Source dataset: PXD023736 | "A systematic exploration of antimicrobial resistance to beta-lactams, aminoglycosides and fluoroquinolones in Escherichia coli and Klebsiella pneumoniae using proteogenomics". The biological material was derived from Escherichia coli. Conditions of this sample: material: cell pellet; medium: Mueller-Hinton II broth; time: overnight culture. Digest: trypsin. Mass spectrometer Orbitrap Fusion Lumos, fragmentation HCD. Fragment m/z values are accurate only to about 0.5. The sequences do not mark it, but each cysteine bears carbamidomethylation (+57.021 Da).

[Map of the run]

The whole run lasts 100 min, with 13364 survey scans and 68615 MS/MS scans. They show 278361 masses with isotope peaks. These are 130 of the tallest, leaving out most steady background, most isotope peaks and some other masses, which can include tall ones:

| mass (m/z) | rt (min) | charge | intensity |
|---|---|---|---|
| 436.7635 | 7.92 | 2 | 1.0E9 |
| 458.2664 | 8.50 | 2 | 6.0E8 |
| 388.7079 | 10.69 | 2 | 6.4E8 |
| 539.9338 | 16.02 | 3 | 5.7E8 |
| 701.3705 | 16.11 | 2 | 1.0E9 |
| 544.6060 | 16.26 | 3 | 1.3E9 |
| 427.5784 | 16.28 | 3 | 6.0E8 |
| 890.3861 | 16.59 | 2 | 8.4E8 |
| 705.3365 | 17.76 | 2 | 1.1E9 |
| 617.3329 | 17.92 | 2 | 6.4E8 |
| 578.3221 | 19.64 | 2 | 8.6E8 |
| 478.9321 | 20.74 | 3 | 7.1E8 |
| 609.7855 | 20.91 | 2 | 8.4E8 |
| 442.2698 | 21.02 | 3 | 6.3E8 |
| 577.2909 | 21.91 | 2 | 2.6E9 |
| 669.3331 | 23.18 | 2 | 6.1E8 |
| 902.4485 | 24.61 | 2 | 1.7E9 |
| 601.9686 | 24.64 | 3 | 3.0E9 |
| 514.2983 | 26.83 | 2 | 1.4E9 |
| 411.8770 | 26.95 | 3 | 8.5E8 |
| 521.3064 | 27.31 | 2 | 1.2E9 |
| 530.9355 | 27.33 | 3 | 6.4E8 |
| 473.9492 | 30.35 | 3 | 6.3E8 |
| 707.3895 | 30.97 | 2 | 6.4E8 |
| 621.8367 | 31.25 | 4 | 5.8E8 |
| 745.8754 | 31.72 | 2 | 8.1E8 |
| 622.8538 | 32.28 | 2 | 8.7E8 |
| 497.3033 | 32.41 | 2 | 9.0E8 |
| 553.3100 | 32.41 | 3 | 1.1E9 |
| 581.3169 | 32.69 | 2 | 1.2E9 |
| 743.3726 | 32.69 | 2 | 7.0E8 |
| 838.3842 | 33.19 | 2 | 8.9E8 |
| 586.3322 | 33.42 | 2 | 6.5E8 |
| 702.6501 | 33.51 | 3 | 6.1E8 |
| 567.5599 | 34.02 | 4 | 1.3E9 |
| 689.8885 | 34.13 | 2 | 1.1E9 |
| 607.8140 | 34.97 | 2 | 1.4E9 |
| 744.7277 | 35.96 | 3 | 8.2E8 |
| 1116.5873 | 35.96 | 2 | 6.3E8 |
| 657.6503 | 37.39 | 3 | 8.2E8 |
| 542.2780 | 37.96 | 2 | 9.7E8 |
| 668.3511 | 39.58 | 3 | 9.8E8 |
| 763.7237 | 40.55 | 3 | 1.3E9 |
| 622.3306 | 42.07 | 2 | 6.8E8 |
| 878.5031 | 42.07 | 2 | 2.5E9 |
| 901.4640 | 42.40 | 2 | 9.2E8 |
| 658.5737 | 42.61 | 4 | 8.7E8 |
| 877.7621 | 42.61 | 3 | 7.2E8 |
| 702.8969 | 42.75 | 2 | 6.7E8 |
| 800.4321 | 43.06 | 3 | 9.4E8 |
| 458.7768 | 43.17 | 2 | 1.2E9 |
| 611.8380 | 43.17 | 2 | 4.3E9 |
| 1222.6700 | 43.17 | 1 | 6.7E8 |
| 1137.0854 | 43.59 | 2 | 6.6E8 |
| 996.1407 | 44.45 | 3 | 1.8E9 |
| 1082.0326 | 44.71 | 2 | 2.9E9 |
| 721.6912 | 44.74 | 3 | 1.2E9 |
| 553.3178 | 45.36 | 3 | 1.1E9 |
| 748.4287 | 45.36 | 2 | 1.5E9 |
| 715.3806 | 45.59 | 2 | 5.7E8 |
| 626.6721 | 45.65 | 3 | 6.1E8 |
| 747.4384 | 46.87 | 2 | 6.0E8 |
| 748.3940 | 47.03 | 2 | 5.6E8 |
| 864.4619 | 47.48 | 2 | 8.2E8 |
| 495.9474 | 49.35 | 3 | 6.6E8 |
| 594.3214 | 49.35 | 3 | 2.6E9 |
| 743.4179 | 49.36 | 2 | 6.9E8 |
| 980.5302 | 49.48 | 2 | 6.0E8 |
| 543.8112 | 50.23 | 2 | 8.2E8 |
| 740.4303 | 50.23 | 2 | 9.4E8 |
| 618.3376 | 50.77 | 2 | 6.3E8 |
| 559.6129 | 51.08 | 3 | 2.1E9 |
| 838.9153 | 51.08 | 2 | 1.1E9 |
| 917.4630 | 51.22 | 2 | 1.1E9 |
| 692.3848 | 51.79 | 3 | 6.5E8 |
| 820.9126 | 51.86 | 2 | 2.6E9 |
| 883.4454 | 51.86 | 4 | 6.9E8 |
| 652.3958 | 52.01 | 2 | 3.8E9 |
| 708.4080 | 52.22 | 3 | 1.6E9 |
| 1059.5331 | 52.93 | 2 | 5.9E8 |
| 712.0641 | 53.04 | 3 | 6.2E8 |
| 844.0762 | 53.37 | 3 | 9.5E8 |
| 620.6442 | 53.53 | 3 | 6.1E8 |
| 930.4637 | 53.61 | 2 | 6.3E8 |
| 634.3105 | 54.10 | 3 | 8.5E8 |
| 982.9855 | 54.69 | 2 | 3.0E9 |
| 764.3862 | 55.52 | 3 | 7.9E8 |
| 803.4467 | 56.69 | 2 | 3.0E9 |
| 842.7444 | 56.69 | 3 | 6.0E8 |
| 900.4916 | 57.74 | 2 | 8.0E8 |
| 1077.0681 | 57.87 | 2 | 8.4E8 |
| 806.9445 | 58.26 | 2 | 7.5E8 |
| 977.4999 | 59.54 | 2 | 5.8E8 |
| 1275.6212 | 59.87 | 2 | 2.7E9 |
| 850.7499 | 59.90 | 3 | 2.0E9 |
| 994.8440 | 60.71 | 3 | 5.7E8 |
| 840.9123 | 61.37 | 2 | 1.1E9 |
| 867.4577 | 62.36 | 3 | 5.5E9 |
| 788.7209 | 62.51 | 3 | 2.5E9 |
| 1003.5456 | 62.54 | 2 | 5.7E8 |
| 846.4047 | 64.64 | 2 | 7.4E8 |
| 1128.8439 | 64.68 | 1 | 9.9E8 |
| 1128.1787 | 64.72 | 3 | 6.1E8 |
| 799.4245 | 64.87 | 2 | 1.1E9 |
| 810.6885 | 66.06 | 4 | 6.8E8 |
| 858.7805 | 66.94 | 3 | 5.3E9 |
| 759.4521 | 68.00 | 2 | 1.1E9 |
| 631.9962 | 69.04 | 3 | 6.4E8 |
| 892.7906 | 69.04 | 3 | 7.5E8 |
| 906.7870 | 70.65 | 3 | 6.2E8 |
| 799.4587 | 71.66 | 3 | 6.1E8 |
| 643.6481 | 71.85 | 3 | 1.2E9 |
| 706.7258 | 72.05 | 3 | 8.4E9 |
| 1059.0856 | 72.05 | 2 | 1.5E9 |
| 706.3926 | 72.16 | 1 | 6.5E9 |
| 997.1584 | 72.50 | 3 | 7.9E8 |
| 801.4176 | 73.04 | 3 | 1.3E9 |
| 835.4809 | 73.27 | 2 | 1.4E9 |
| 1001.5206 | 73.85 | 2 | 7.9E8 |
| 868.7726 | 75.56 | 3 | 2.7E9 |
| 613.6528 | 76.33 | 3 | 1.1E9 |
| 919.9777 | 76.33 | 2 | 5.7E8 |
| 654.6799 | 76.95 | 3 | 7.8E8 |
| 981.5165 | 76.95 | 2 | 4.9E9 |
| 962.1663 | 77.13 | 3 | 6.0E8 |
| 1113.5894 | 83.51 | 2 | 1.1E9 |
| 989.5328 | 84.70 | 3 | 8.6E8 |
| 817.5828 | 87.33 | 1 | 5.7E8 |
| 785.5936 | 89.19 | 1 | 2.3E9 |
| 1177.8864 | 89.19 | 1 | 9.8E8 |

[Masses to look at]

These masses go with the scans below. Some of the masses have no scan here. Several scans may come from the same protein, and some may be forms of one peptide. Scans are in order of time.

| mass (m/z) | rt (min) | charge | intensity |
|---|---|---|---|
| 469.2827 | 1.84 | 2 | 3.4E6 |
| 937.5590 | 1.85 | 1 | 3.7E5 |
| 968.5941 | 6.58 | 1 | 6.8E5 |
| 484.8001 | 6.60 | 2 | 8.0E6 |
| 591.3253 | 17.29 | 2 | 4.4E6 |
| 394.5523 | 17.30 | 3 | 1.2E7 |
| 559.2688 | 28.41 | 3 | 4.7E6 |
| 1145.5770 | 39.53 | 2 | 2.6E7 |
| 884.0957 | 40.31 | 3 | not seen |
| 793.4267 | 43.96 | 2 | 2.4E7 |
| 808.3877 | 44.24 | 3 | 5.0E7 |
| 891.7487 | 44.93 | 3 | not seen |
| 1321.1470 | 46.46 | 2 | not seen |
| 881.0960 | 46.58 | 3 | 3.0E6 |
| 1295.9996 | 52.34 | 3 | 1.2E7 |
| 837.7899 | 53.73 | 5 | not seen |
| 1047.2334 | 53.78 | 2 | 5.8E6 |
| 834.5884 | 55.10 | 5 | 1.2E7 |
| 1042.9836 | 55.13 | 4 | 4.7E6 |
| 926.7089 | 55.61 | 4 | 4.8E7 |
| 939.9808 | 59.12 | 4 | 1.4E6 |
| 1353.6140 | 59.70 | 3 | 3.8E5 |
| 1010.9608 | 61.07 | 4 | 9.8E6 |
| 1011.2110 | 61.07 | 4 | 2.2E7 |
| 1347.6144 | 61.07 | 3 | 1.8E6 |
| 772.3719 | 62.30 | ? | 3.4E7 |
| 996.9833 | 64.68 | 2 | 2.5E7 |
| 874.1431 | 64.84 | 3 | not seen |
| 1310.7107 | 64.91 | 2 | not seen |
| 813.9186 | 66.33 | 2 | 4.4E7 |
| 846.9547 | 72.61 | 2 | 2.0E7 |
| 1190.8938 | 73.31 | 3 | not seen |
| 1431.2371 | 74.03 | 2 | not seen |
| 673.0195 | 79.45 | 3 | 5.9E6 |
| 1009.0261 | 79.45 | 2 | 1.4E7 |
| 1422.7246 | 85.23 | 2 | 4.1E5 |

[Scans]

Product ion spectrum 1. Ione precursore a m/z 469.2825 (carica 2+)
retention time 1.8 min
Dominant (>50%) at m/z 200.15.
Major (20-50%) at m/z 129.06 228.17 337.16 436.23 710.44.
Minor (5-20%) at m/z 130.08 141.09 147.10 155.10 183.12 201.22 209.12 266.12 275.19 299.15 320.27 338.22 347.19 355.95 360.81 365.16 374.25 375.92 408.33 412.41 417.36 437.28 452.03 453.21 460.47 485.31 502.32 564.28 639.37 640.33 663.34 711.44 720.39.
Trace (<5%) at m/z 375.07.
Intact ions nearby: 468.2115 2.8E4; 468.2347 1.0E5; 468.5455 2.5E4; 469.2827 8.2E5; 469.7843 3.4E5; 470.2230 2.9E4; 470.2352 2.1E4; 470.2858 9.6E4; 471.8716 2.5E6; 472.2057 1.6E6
Peak identities:
147.10 y1
275.19 y2
374.25 y3
502.32 y4
639.37 y5
320.27 y5^2
710.44 y6
355.95 y6^2
412.41 y7^2
228.17 b2
299.15 b3
436.23 b4
564.28 b5
663.34 b6
129.06 y1-H2O
485.31 y4-NH3
200.15 a2
460.47 prec-H2O^2
437.28 b4+i
640.33 y5+i
711.44 y6+i
ID: NIAHQVKK
Certainty: 99%
Protein: Pyruvate dehydrogenase E1 component (aceE, P0AFG9)

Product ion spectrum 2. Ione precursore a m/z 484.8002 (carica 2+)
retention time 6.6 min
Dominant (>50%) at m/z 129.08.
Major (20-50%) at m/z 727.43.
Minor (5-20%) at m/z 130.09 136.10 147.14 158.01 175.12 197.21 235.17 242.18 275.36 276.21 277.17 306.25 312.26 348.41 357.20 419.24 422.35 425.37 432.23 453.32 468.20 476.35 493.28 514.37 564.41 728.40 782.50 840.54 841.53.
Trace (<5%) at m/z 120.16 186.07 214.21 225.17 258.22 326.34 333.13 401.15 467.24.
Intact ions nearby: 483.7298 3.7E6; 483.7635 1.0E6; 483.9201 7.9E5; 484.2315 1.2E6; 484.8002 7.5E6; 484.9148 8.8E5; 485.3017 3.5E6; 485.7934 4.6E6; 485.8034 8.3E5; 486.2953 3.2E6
Peak identities:
147.14 y1
275.36 y2
422.35 y3
493.28 y4
564.41 y5
727.43 y6
840.54 y7
242.18 b2
129.08 y1-H2O
258.22 y2-NH3
225.17 b2-NH3
214.21 a2
120.16 F immonium
136.10 Y immonium
728.40 y6+i
841.53 y7+i
ID: KIYAAFKK
Certainty: 99%
Protein: Pyruvate dehydrogenase E1 component (aceE, P0AFG9)

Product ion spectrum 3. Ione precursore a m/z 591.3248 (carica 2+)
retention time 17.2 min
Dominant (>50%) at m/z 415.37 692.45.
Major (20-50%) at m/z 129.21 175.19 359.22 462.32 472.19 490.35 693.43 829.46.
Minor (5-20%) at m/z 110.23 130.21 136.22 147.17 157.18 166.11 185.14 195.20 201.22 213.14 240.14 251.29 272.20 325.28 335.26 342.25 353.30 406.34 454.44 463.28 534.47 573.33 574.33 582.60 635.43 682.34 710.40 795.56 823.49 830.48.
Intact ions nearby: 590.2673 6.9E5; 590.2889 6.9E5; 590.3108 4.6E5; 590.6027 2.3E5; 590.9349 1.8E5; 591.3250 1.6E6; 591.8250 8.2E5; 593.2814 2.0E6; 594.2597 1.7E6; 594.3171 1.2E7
Peak identities:
175.19 y1
359.22 y3
635.43 y5
692.45 y6
829.46 y7
415.37 y7^2
240.14 b2
353.30 b3
490.35 b4
710.40 b6
823.49 b7
157.18 y1-H2O
342.25 y3-NH3
406.34 y7-H2O^2
335.26 b3-H2O
325.28 a3
462.32 a4
682.34 a6
795.56 a7
582.60 prec-H2O^2
110.23 H immonium
136.22 Y immonium
693.43 y6+i
830.48 y7+i
ID: (-17.03)-QKLHGYLPSR
Certainty: 99%
Protein: Pyruvate dehydrogenase E1 component (aceE, P0AFG9)

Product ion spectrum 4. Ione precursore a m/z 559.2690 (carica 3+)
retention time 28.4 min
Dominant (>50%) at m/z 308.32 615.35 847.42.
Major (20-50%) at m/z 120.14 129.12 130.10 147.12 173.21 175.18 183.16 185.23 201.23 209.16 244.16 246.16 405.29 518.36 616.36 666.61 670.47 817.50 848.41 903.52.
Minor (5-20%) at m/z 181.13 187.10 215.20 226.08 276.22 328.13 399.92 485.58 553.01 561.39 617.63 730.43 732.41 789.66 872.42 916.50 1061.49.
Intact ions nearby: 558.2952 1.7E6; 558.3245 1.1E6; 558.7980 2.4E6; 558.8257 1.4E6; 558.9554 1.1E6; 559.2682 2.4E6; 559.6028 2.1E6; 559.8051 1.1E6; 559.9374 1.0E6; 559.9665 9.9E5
Peak identities:
175.18 y1
276.22 y2
405.29 y3
518.36 y4
615.35 y5
308.32 y5^2
730.43 y6
187.10 b3^2
732.41 b6
847.42 b7
1061.49 b9
120.14 F immonium
616.36 y5+i
848.41 b7+i
ID: SERFPN(+0.98)DVDPIETR
Certainty: 90%
Protein: Pyruvate dehydrogenase E1 component (aceE, P0AFG9)

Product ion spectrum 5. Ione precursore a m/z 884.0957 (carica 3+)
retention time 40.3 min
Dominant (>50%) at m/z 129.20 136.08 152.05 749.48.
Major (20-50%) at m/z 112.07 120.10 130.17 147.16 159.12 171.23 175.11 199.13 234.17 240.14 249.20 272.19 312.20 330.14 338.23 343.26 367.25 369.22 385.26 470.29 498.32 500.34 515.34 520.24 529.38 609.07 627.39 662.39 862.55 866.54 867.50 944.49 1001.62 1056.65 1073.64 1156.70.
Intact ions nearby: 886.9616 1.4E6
Peak identities:
175.11 y1
662.39 y6
749.48 y7
862.55 y8
500.34 y9^2
1056.65 y10
627.39 y17^3
343.26 b3
944.49 b9
1156.70 b11
120.10 F immonium
136.08 Y immonium
ID: ARN(+0.98)EQDGGDLVYFQGHISPGVYAR
Certainty: 80%
Could also be: ARNEQ(+0.98)DGGDLVYFQGHISPGVYAR - 5%; other - 15%
These differ only in where the modification sits.
Protein: Pyruvate dehydrogenase E1 component (aceE, P0AFG9)

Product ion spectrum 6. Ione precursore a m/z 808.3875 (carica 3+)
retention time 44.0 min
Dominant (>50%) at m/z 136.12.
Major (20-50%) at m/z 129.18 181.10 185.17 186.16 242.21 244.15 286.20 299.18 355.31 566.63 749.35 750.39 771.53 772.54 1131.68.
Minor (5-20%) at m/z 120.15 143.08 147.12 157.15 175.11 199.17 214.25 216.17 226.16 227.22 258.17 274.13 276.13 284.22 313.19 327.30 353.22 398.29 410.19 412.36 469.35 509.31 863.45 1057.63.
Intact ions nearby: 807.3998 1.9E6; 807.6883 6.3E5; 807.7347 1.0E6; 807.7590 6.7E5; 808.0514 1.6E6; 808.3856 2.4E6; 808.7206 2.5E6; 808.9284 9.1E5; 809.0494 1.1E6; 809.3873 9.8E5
Peak identities:
175.11 y1
749.35 y7
244.15 b2
157.15 y1-H2O
226.16 b2-H2O
216.17 a2
120.15 F immonium
136.12 Y immonium
750.39 y7+i
ID: NEQDGGDLVYFQGHISPGVYAR picked at isotope +1
Certainty: 30%
Could also be: other - 70%
Protein: Pyruvate dehydrogenase E1 component (aceE, P0AFG9), if the peptide is right

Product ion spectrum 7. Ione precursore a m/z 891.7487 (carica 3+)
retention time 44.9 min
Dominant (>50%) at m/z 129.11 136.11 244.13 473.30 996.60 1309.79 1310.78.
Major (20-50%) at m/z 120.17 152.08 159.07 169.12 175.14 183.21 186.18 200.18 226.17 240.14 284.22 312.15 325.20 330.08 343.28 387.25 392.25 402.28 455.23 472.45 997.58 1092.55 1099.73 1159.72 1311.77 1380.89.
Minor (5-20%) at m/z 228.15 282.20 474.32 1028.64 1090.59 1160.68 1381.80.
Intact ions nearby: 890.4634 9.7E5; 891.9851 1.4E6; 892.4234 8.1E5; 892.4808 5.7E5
Peak identities:
1092.55 y10
387.25 b6^2
472.45 b8^2
1090.59 b9
129.11 y1-H2O
120.17 F immonium
136.11 Y immonium
159.07 W immonium
ID: YRPNNQIGFYQSITADGNWGDEK
Certainty: 60%
Could also be: other - 40%
Protein: Maltose/maltodextrin transport system permease protein MalF (malF, Q7A937), if the peptide is right

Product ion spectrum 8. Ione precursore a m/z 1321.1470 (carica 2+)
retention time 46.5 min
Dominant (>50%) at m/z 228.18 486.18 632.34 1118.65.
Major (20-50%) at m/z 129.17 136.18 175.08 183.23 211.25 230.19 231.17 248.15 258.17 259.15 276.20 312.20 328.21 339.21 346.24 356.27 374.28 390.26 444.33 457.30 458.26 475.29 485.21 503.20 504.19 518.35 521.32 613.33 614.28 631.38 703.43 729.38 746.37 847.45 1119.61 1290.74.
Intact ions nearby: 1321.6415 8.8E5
Peak identities:
390.26 y4
518.35 y5
632.34 y6
847.45 y8
1118.65 y11
1290.74 y13
703.43 y14^2
276.20 b2
521.32 b5
129.17 y1-H2O
228.18 y2-H2O
258.17 b2-H2O
346.24 b3-NH3
503.20 b5-H2O
631.38 b6-H2O
248.15 a2
729.38 b7-NH3 or y7-NH3
746.37 y7 or b7
136.18 Y immonium
1119.61 y11+i
ID: QFSGTQPLYTLDGDGTLTNNQSGVK
Certainty: 90%
Protein: Maltose/maltodextrin transport system permease protein MalF (malF, Q7A937)

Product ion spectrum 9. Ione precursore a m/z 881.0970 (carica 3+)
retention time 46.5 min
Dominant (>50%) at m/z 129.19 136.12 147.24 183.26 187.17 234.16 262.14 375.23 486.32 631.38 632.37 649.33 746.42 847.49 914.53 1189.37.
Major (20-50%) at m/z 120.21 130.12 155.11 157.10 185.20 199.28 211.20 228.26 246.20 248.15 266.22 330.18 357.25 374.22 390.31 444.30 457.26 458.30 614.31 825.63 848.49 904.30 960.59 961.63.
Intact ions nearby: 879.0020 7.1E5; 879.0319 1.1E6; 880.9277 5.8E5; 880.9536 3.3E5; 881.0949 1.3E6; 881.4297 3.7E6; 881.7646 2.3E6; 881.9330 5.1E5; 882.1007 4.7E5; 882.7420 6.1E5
Same neutral mass as scan 8, at another charge and at about the same time. Recurring here: scan 8's y4, y6 and y8.
Peak identities:
147.24 y1
246.20 y2
390.31 y4
632.37 y6
847.49 y8
960.59 y9
649.33 b6
129.19 y1-H2O
228.26 y2-H2O
631.38 b6-H2O
248.15 a2
746.42 y7 or b7
120.21 F immonium
136.12 Y immonium
848.49 y8+i
961.63 y9+i
ID: QFSGTQPLYTLDGDGTLTNNQSGVK
Certainty: 90%
Protein: Maltose/maltodextrin transport system permease protein MalF (malF, Q7A937)

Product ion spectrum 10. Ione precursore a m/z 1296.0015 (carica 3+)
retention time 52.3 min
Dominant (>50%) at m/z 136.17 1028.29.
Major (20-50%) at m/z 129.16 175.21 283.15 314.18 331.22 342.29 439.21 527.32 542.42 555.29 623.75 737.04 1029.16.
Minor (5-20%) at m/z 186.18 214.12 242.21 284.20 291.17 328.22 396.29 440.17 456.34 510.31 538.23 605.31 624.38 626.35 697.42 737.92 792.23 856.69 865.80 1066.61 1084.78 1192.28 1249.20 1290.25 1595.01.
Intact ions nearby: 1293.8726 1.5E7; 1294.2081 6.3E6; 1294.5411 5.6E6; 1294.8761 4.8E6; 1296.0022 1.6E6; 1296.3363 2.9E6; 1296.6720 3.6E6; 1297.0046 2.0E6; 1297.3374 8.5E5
Peak identities:
175.21 y1
331.22 y2
542.42 y9^2
737.04 y12^2
865.80 y14^2
1028.29 y17^2
1084.78 y18^2
1192.28 y20^2
1595.01 y28^2
186.18 b2
342.29 b4
456.34 b5
555.29 b6
626.35 b7
697.42 b8
1066.61 y9-NH3
439.21 b5-NH3
527.32 a6
136.17 Y immonium
440.17 b5-NH3+i
ID: KGGVNVAAGTGISNYINTIPVEEQPEYPGNLELERR picked at isotope +1
Certainty: 80%
Could also be: KGGVNVAAGTGISNYINTIPVEEQ(+0.98)PEYPGNLELERR - 5%; other - 15%
Protein: Pyruvate dehydrogenase E1 component (aceE, P0AFG9)

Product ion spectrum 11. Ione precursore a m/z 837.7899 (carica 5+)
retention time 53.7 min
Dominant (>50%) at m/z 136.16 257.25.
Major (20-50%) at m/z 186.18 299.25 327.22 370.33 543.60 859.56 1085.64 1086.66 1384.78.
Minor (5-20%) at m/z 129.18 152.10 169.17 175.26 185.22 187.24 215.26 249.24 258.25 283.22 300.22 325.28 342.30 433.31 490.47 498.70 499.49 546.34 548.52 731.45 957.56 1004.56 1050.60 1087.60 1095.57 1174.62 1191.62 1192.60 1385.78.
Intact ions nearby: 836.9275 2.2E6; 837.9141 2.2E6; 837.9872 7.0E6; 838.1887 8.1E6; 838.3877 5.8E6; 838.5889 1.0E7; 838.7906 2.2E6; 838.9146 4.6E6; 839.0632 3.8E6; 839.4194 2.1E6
Peak identities:
152.10 y2^2
731.45 y6
859.56 y8
1085.64 y10
543.60 y10^2
1384.78 y13
249.24 b4^2
498.70 b8^2
1095.57 b9
548.52 b9^2
129.18 y1-H2O
283.22 a2
136.16 Y immonium
1086.66 y10+i
1385.78 y13+i
ID: M(+15.99)YGEKQENVYYYITTLNENYHMPAMPEGAEEGIRK
Certainty: 55%
Could also be: other - 45%
Protein: Pyruvate dehydrogenase E1 component (aceE, P0AFG9), if the peptide is right

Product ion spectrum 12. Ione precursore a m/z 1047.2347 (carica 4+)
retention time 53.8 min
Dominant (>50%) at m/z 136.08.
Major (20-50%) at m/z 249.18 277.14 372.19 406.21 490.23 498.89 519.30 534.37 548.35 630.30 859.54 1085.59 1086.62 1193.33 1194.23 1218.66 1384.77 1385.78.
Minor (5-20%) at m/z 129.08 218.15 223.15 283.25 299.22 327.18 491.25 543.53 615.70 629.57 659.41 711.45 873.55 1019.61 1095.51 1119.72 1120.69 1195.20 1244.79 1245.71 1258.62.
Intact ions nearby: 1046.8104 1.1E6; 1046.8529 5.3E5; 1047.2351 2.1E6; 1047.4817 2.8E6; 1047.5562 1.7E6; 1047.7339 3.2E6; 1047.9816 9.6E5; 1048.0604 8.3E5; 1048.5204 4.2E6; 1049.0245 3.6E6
Peak identities:
859.54 y8
1085.59 y10
543.53 y10^2
1384.77 y13
1244.79 y22^2
249.18 b4^2
498.89 b8^2
1095.51 b9
548.35 b9^2
1258.62 b10
711.45 b11^2
129.08 y1-H2O
1119.72 b18-H2O^2
283.25 a2
136.08 Y immonium
1086.62 y10+i
1385.78 y13+i
ID: M(+15.99)YGEKQENVYYYITTLNENYHMPAMPEGAEEGIRK picked at isotope +1
Certainty: 85%
Could also be: other - 15%
Protein: Pyruvate dehydrogenase E1 component (aceE, P0AFG9)

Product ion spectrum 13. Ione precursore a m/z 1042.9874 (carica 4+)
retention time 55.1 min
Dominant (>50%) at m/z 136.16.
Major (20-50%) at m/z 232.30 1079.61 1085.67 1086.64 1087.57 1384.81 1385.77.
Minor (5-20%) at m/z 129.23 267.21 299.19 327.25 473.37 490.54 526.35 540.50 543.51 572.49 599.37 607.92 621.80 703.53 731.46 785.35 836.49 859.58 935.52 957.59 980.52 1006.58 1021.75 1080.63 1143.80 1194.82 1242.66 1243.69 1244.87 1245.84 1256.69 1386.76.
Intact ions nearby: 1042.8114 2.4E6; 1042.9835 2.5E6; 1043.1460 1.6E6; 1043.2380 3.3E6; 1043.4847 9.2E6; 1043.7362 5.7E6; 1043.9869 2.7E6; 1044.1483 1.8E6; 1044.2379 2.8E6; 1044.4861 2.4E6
Peak identities:
473.37 y4
731.46 y6
859.58 y8
1085.67 y10
543.51 y10^2
1384.81 y13
1143.80 y20^2
1244.87 y22^2
980.52 b8
1079.61 b9
540.50 b9^2
1242.66 b10
621.80 b10^2
703.53 b11^2
129.23 y1-H2O
267.21 a2
136.16 Y immonium
1080.63 b9+i
1086.64 y10+i
1243.69 b10+i
1385.77 y13+i
ID: MYGEKQENVYYYITTLNENYHMPAMPEGAEEGIRK
Certainty: 90%
Protein: Pyruvate dehydrogenase E1 component (aceE, P0AFG9)

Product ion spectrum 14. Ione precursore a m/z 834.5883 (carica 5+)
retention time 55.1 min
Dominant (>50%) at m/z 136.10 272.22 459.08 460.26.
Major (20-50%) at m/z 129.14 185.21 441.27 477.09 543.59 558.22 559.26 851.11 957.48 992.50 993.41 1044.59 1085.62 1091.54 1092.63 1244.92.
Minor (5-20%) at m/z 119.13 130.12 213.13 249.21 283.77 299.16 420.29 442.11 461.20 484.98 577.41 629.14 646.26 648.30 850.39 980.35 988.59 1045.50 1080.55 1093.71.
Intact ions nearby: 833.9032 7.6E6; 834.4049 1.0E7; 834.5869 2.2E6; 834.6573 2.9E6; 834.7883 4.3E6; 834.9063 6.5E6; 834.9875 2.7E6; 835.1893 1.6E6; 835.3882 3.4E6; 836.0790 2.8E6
Same neutral mass as scan 13, in a different charge state and at about the same time. The peaks in common include that scan's b8, y10, y10^2 and y22^2.
Peak identities:
988.59 y9
1085.62 y10
543.59 y10^2
1244.92 y22^2
980.35 b8
129.14 y1-H2O
136.10 Y immonium
ID: MYGEKQENVYYYITTLNENYHMPAMPEGAEEGIRK
Certainty: 60%
Could also be: other - 40%
Protein: Pyruvate dehydrogenase E1 component (aceE, P0AFG9), if the peptide is right

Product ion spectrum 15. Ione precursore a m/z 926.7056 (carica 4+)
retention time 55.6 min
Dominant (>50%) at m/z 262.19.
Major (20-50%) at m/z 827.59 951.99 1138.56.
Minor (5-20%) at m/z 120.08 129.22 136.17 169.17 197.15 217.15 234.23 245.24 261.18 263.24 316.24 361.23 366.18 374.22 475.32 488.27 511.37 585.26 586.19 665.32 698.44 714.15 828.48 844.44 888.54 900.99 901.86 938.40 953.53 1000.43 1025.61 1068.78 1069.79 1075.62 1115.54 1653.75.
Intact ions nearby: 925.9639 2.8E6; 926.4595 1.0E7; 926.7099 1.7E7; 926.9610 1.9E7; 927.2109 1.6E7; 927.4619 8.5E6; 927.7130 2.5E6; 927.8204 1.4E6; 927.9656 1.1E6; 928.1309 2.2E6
Peak identities: none made
ID: unidentified

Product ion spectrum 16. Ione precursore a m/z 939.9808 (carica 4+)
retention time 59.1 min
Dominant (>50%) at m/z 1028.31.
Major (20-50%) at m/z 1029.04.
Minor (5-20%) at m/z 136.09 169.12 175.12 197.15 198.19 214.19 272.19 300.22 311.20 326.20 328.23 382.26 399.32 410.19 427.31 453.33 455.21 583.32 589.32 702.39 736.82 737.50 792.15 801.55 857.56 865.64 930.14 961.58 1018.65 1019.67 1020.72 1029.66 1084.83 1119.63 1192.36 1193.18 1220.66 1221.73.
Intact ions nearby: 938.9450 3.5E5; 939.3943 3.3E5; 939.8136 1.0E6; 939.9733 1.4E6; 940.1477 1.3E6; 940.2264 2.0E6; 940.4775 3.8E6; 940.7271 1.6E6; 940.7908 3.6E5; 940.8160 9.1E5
Peak identities:
175.12 y1
702.39 y5
736.82 y12^2
865.64 y14^2
930.14 y15^2
1028.31 y17^2
1084.83 y18^2
1192.36 y20^2
214.19 b3
328.23 b4
427.31 b5
311.20 b4-NH3
410.19 b5-NH3
300.22 a4
136.09 Y immonium
ID: GGVNVAAGTGISNYINTIPVEEQPEYPGNLELERR
Certainty: 90%
Protein: Pyruvate dehydrogenase E1 component (aceE, P0AFG9)

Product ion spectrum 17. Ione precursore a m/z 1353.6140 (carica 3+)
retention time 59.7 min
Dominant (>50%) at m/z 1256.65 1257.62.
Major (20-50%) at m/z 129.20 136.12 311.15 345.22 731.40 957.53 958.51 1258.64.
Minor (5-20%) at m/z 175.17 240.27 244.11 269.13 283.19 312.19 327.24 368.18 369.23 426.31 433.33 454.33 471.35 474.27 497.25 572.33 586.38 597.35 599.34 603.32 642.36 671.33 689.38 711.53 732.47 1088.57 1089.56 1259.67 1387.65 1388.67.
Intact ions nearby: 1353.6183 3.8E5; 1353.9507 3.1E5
Peak identities:
175.17 y1
345.22 y3
474.27 y4
603.32 y5
731.40 y7
957.53 y9
1088.57 y10
1256.65 y12
1387.65 y13
311.15 b2
368.18 b3
497.25 b4
711.53 b11^2
327.24 y3-H2O
586.38 y5-NH3
283.19 a2
597.35 a5
136.12 Y immonium
732.47 y7+i
958.51 y9+i
1089.56 y10+i
1257.62 y12+i
1388.67 y13+i
ID: M(+15.99)YGEKQENVYYYITTLNENYHMPAMPEGAEEGIR picked at isotope +2
Certainty: 80%
Could also be: other - 20%
Protein: Pyruvate dehydrogenase E1 component (aceE, P0AFG9), if the peptide is right

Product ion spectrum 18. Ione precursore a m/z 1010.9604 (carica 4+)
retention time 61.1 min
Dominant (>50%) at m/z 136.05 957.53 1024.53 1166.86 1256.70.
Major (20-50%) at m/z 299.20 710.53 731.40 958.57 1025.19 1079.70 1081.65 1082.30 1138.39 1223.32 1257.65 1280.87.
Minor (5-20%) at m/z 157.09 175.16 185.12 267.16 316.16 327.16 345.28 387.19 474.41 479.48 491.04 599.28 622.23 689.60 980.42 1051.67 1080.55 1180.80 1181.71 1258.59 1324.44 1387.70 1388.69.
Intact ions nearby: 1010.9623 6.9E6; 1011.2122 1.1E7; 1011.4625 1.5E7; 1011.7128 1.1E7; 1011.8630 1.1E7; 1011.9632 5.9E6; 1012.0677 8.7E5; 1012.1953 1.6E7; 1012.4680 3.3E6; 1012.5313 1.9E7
Compared with scan 13, this peptide measures about 128.11 Da lighter. The peaks in common include scan 13's b8 and b10^2. Moved by the same mass, divided by the ion's charge: that scan's y4 to 345.28 (y3 here), y8 to 731.40 (y7 here), y10 to 957.53 (y9 here), y10^2 to 479.48 (y9^2 here), y13 to 1256.70 (y12 here).
Peak identities:
175.16 y1
345.28 y3
474.41 y4
731.40 y7
957.53 y9
479.48 y9^2
1256.70 y12
1387.70 y13
1079.70 y19^2
1180.80 y21^2
980.42 b8
491.04 b8^2
622.23 b10^2
157.09 y1-H2O
267.16 a2
136.05 Y immonium
958.57 y9+i
1257.65 y12+i
ID: MYGEKQENVYYYITTLNENYHMPAMPEGAEEGIR
Certainty: 90%
Protein: Pyruvate dehydrogenase E1 component (aceE, P0AFG9)

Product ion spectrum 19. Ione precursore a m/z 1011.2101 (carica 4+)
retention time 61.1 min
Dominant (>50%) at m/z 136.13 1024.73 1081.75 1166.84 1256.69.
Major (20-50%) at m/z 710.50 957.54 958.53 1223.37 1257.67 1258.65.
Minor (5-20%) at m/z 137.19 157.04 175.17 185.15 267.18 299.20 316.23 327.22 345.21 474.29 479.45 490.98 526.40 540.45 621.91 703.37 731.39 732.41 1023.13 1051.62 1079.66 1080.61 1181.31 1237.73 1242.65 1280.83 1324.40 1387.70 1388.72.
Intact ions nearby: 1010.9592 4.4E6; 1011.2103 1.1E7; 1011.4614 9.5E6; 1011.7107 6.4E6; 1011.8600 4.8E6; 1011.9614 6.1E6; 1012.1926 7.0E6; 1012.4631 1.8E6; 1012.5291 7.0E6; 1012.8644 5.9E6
Peak identities:
175.17 y1
345.21 y3
474.29 y4
731.39 y7
957.54 y9
479.45 y9^2
1256.69 y12
1387.70 y13
1023.13 y18^2
490.98 b8^2
540.45 b9^2
1242.65 b10
621.91 b10^2
703.37 b11^2
327.22 y3-H2O
1388.72 b11-NH3
267.18 a2
1051.62 a9
1079.66 y19^2 or b9
136.13 Y immonium
732.41 y7+i
958.53 y9+i
1257.67 y12+i
ID: MYGEKQENVYYYITTLNENYHMPAMPEGAEEGIR picked at isotope +1
Certainty: 45%
Could also be: MYGEKQENVYYYITTLNEN(+0.98)YHMPAMPEGAEEGIR - 20%; MYGEKQENVYYYITTLN(+0.98)ENYHMPAMPEGAEEGIR - 15%; other - 20%
Protein: Pyruvate dehydrogenase E1 component (aceE, P0AFG9)

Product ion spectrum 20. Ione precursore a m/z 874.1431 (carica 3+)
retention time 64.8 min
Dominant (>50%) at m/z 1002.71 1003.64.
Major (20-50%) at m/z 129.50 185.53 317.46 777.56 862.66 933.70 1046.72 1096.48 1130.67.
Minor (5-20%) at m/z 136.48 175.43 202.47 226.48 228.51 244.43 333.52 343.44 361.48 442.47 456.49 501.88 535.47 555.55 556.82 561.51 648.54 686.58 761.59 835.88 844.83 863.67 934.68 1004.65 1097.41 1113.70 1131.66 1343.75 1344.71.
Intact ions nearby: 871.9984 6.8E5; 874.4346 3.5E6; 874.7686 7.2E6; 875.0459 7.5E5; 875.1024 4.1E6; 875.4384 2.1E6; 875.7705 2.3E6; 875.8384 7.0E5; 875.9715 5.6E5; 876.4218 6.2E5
Peak identities:
175.43 y1
333.52 y3
535.47 y5
648.54 y6
761.59 y7
862.66 y8
933.70 y9
1046.72 y10
1096.48 y20^2
202.47 b2
317.46 b3
844.83 b15^2
244.43 y2-H2O
1113.70 b10-H2O
835.88 b15-H2O^2
136.48 Y immonium
863.67 y8+i
934.68 y9+i
ID: SNDITALRPYLSDKLATLLSDASR
Certainty: 90%
Protein: Uncharacterized lipoprotein YbjP (ybjP, P75818)

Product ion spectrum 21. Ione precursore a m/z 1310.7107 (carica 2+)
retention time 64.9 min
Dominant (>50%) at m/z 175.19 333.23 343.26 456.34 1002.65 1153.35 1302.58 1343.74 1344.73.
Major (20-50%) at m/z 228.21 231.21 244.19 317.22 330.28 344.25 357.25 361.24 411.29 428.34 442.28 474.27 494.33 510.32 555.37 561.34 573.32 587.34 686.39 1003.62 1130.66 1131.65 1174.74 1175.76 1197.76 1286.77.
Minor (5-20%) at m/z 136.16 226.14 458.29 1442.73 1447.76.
Same neutral mass as scan 20, in a different charge state and at about the same time. Recurring here: that scan's b3, y1 and y3.
Peak identities:
175.19 y1
333.23 y3
1174.74 y11
317.22 b3
1302.58 prec-NH3^2
136.16 Y immonium
1175.76 y11+i
ID: SNDITALRPYLSDKLATLLSDASR
Certainty: 60%
Could also be: other - 40%
Protein: Uncharacterized lipoprotein YbjP (ybjP, P75818), if the peptide is right

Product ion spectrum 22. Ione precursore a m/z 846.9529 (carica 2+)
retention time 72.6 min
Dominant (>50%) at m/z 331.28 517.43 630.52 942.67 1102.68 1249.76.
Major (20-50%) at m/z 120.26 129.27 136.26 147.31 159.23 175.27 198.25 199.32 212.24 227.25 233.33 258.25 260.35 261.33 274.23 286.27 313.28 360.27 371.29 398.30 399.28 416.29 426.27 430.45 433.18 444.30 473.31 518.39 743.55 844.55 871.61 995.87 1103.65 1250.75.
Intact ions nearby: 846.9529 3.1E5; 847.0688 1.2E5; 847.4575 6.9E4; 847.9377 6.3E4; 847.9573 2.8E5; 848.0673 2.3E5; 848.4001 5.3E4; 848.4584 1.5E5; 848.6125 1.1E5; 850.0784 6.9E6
Peak identities:
147.31 y1
260.35 y2
430.45 y4
517.43 y5
630.52 y6
743.55 y7
871.61 y8
942.67 y9
1102.68 y10
1249.76 y11
159.23 b2
331.28 b4
444.30 b5
129.27 y1-H2O
198.25 b3-H2O
313.28 b4-H2O
426.27 b5-H2O
416.29 a5
120.26 F immonium
518.39 y5+i
1103.65 y10+i
1250.75 y11+i
ID: GTGDLFCAQLISGLLK
Certainty: 99%
Protein: Pyridoxine/pyridoxal/pyridoxamine kinase (pdxK, Q8XBL0)

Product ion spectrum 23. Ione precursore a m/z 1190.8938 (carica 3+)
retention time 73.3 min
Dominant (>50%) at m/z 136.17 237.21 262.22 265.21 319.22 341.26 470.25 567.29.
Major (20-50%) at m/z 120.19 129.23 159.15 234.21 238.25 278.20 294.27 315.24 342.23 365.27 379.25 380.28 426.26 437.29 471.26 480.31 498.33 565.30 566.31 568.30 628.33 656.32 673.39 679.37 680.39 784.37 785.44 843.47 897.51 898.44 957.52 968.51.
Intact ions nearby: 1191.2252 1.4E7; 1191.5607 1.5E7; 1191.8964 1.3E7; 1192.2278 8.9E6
Peak identities:
294.27 y2
365.27 y3
480.31 y4
567.29 y5
680.39 y6
843.47 y7
957.52 y8
265.21 b2
379.25 b3
129.23 y1-H2O
565.30 b5-H2O
566.31 b5-NH3
679.37 b6-NH3
237.21 a2
498.33 a4
120.19 F immonium
136.17 Y immonium
159.15 W immonium
568.30 y5+i
ID: TYNFGLYPAGDEWQLALSDGETGKNYLSDAFK
Certainty: 90%
Protein: Maltose/maltodextrin transport system permease protein MalF (malF, Q7A937)

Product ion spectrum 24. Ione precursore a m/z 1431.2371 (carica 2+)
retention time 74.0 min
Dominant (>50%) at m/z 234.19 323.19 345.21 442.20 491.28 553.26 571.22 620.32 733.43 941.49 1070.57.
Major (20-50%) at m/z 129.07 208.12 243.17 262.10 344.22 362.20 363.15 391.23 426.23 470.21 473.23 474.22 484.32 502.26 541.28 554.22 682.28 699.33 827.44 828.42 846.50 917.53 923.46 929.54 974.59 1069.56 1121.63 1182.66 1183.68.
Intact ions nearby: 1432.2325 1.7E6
Peak identities:
234.19 y2
362.20 y3
491.28 y4
620.32 y5
733.43 y6
846.50 y7
917.53 y8
974.59 y9
1121.63 y10
129.07 y1-H2O
344.22 y3-H2O
208.12 b2-H2O
323.19 b3-NH3
470.21 b4-NH3
571.22 b5-NH3
699.33 b6-H2O
827.44 b7-H2O
941.49 b8-NH3
1069.56 b9-H2O
1070.57 b9-NH3
1182.66 b10-H2O
1183.68 b10-NH3
ID: QPNFTEKLELPSLQDFGALLEEQSK
Certainty: 90%
Protein: Pyruvate dehydrogenase E1 component (aceE, P0AFG9)

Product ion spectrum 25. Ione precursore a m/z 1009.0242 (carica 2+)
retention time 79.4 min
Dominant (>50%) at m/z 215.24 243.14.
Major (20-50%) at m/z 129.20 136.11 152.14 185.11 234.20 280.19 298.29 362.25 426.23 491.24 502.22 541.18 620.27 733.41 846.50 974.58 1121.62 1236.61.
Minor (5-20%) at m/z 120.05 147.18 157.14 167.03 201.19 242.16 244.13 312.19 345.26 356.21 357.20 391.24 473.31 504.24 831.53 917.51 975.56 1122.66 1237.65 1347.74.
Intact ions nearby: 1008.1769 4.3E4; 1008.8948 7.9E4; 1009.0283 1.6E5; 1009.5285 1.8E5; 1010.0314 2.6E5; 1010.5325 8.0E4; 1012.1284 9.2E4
Compared with scan 24, the neutral mass is about 844.43 Da lighter. The peaks in common include that scan's y3, y4, y5, y6, y7, y8, y9 and y10.
Peak identities:
147.18 y1
234.20 y2
362.25 y3
491.24 y4
620.27 y5
733.41 y6
846.50 y7
917.51 y8
974.58 y9
1121.62 y10
1236.61 y11
831.53 y15^2
243.14 b2
356.21 b3
129.20 y1-H2O
345.26 y3-NH3
473.31 y4-H2O
1347.74 y12-NH3
215.24 a2
120.05 F immonium
975.56 y9+i
1122.66 y10+i
1237.65 y11+i
ID: LELPSLQDFGALLEEQSK
Certainty: 99%
Protein: Pyruvate dehydrogenase E1 component (aceE, P0AFG9)

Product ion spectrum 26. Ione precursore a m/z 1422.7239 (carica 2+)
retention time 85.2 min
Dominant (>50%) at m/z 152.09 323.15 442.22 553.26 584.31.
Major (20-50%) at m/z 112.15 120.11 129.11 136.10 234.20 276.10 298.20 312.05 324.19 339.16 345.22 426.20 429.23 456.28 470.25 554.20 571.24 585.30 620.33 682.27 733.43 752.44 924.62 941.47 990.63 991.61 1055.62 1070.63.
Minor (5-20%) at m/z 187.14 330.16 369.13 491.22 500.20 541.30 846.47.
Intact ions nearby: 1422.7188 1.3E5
Compared with scan 24, the neutral mass is about 17.03 Da lighter. Recurring here: that scan's y2, y4, y5, y6 and y7.
Peak identities:
234.20 y2
491.22 y4
620.33 y5
733.43 y6
846.47 y7
112.15 b1
323.15 b3
470.25 b4
571.24 b5
941.47 b8
1070.63 b9
129.11 y1-H2O
345.22 y3-NH3
553.26 b5-H2O
682.27 b6-H2O
924.62 b8-NH3
442.22 a4
120.11 F immonium
ID: (-17.03)-QPNFTEKLELPSLQDFGALLEEQSK
Certainty: 90%
Protein: Pyruvate dehydrogenase E1 component (aceE, P0AFG9)

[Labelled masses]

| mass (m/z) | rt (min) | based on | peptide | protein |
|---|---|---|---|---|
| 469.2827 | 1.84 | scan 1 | NIAHQVKK | aceE |
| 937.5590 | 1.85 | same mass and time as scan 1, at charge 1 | NIAHQVKK | aceE |
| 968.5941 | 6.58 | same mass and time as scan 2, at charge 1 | KIYAAFKK | aceE |
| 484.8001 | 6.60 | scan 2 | KIYAAFKK | aceE |
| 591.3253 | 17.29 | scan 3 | (-17.03)-QKLHGYLPSR | aceE |
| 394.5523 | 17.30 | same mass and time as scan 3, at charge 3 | (-17.03)-QKLHGYLPSR | aceE |
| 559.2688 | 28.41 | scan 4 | SERFPN(+0.98)DVDPIETR | aceE |
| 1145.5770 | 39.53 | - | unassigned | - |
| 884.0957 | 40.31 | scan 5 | ARN(+0.98)EQDGGDLVYFQGHISPGVYAR (site uncertain) | aceE |
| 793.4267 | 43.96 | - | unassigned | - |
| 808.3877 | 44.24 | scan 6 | NEQDGGDLVYFQGHISPGVYAR picked at isotope +1 (only a guess) | aceE, if the peptide is right |
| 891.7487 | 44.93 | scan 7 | YRPNNQIGFYQSITADGNWGDEK (uncertain) | malF, if the peptide is right |
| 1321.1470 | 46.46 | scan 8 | QFSGTQPLYTLDGDGTLTNNQSGVK | malF |
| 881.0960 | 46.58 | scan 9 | QFSGTQPLYTLDGDGTLTNNQSGVK | malF |
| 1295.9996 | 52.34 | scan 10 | KGGVNVAAGTGISNYINTIPVEEQPEYPGNLELERR picked at isotope +1 (modification uncertain) | aceE |
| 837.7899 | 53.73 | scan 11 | M(+15.99)YGEKQENVYYYITTLNENYHMPAMPEGAEEGIRK (uncertain) | aceE, if the peptide is right |
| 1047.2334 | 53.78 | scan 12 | M(+15.99)YGEKQENVYYYITTLNENYHMPAMPEGAEEGIRK picked at isotope +1 | aceE |
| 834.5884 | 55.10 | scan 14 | MYGEKQENVYYYITTLNENYHMPAMPEGAEEGIRK (uncertain) | aceE, if the peptide is right |
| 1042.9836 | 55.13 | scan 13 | MYGEKQENVYYYITTLNENYHMPAMPEGAEEGIRK | aceE |
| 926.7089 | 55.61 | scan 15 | unassigned | - |
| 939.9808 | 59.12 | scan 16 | GGVNVAAGTGISNYINTIPVEEQPEYPGNLELERR | aceE |
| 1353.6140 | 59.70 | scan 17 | M(+15.99)YGEKQENVYYYITTLNENYHMPAMPEGAEEGIR picked at isotope +2 (uncertain) | aceE, if the peptide is right |
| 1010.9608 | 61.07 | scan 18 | MYGEKQENVYYYITTLNENYHMPAMPEGAEEGIR | aceE |
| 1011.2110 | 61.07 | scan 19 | MYGEKQENVYYYITTLNENYHMPAMPEGAEEGIR picked at isotope +1 (modification uncertain) | aceE |
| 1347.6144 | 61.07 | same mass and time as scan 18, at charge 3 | MYGEKQENVYYYITTLNENYHMPAMPEGAEEGIR | aceE |
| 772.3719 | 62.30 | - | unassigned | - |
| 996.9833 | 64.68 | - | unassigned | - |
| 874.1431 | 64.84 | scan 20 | SNDITALRPYLSDKLATLLSDASR | ybjP |
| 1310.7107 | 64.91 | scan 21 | SNDITALRPYLSDKLATLLSDASR (uncertain) | ybjP, if the peptide is right |
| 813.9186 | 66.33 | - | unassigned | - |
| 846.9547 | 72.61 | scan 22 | GTGDLFCAQLISGLLK | pdxK |
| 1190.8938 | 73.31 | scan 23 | TYNFGLYPAGDEWQLALSDGETGKNYLSDAFK | malF |
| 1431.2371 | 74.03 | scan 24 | QPNFTEKLELPSLQDFGALLEEQSK | aceE |
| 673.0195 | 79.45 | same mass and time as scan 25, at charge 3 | LELPSLQDFGALLEEQSK | aceE |
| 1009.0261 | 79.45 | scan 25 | LELPSLQDFGALLEEQSK | aceE |
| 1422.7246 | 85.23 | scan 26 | (-17.03)-QPNFTEKLELPSLQDFGALLEEQSK | aceE |

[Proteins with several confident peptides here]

- Scans 1, 2, 3, 4, 5, 10, 12, 13, 16, 18, 19, 24, 25 and 26: 11 peptides of Pyruvate dehydrogenase E1 component (aceE, P0AFG9). These scans cover residues 2-15, 46-81, 128-151, 369-376, 405-412, 457-491 and 678-712 of its 887 residues. Scans 6, 11, 14 and 17 may belong here too.
- Scans 8, 9 and 23: 2 peptides of Maltose/maltodextrin transport system permease protein MalF (malF, Q7A937). These scans cover residues 119-150 and 203-227 of its 514 residues. Scan 7 may belong here too.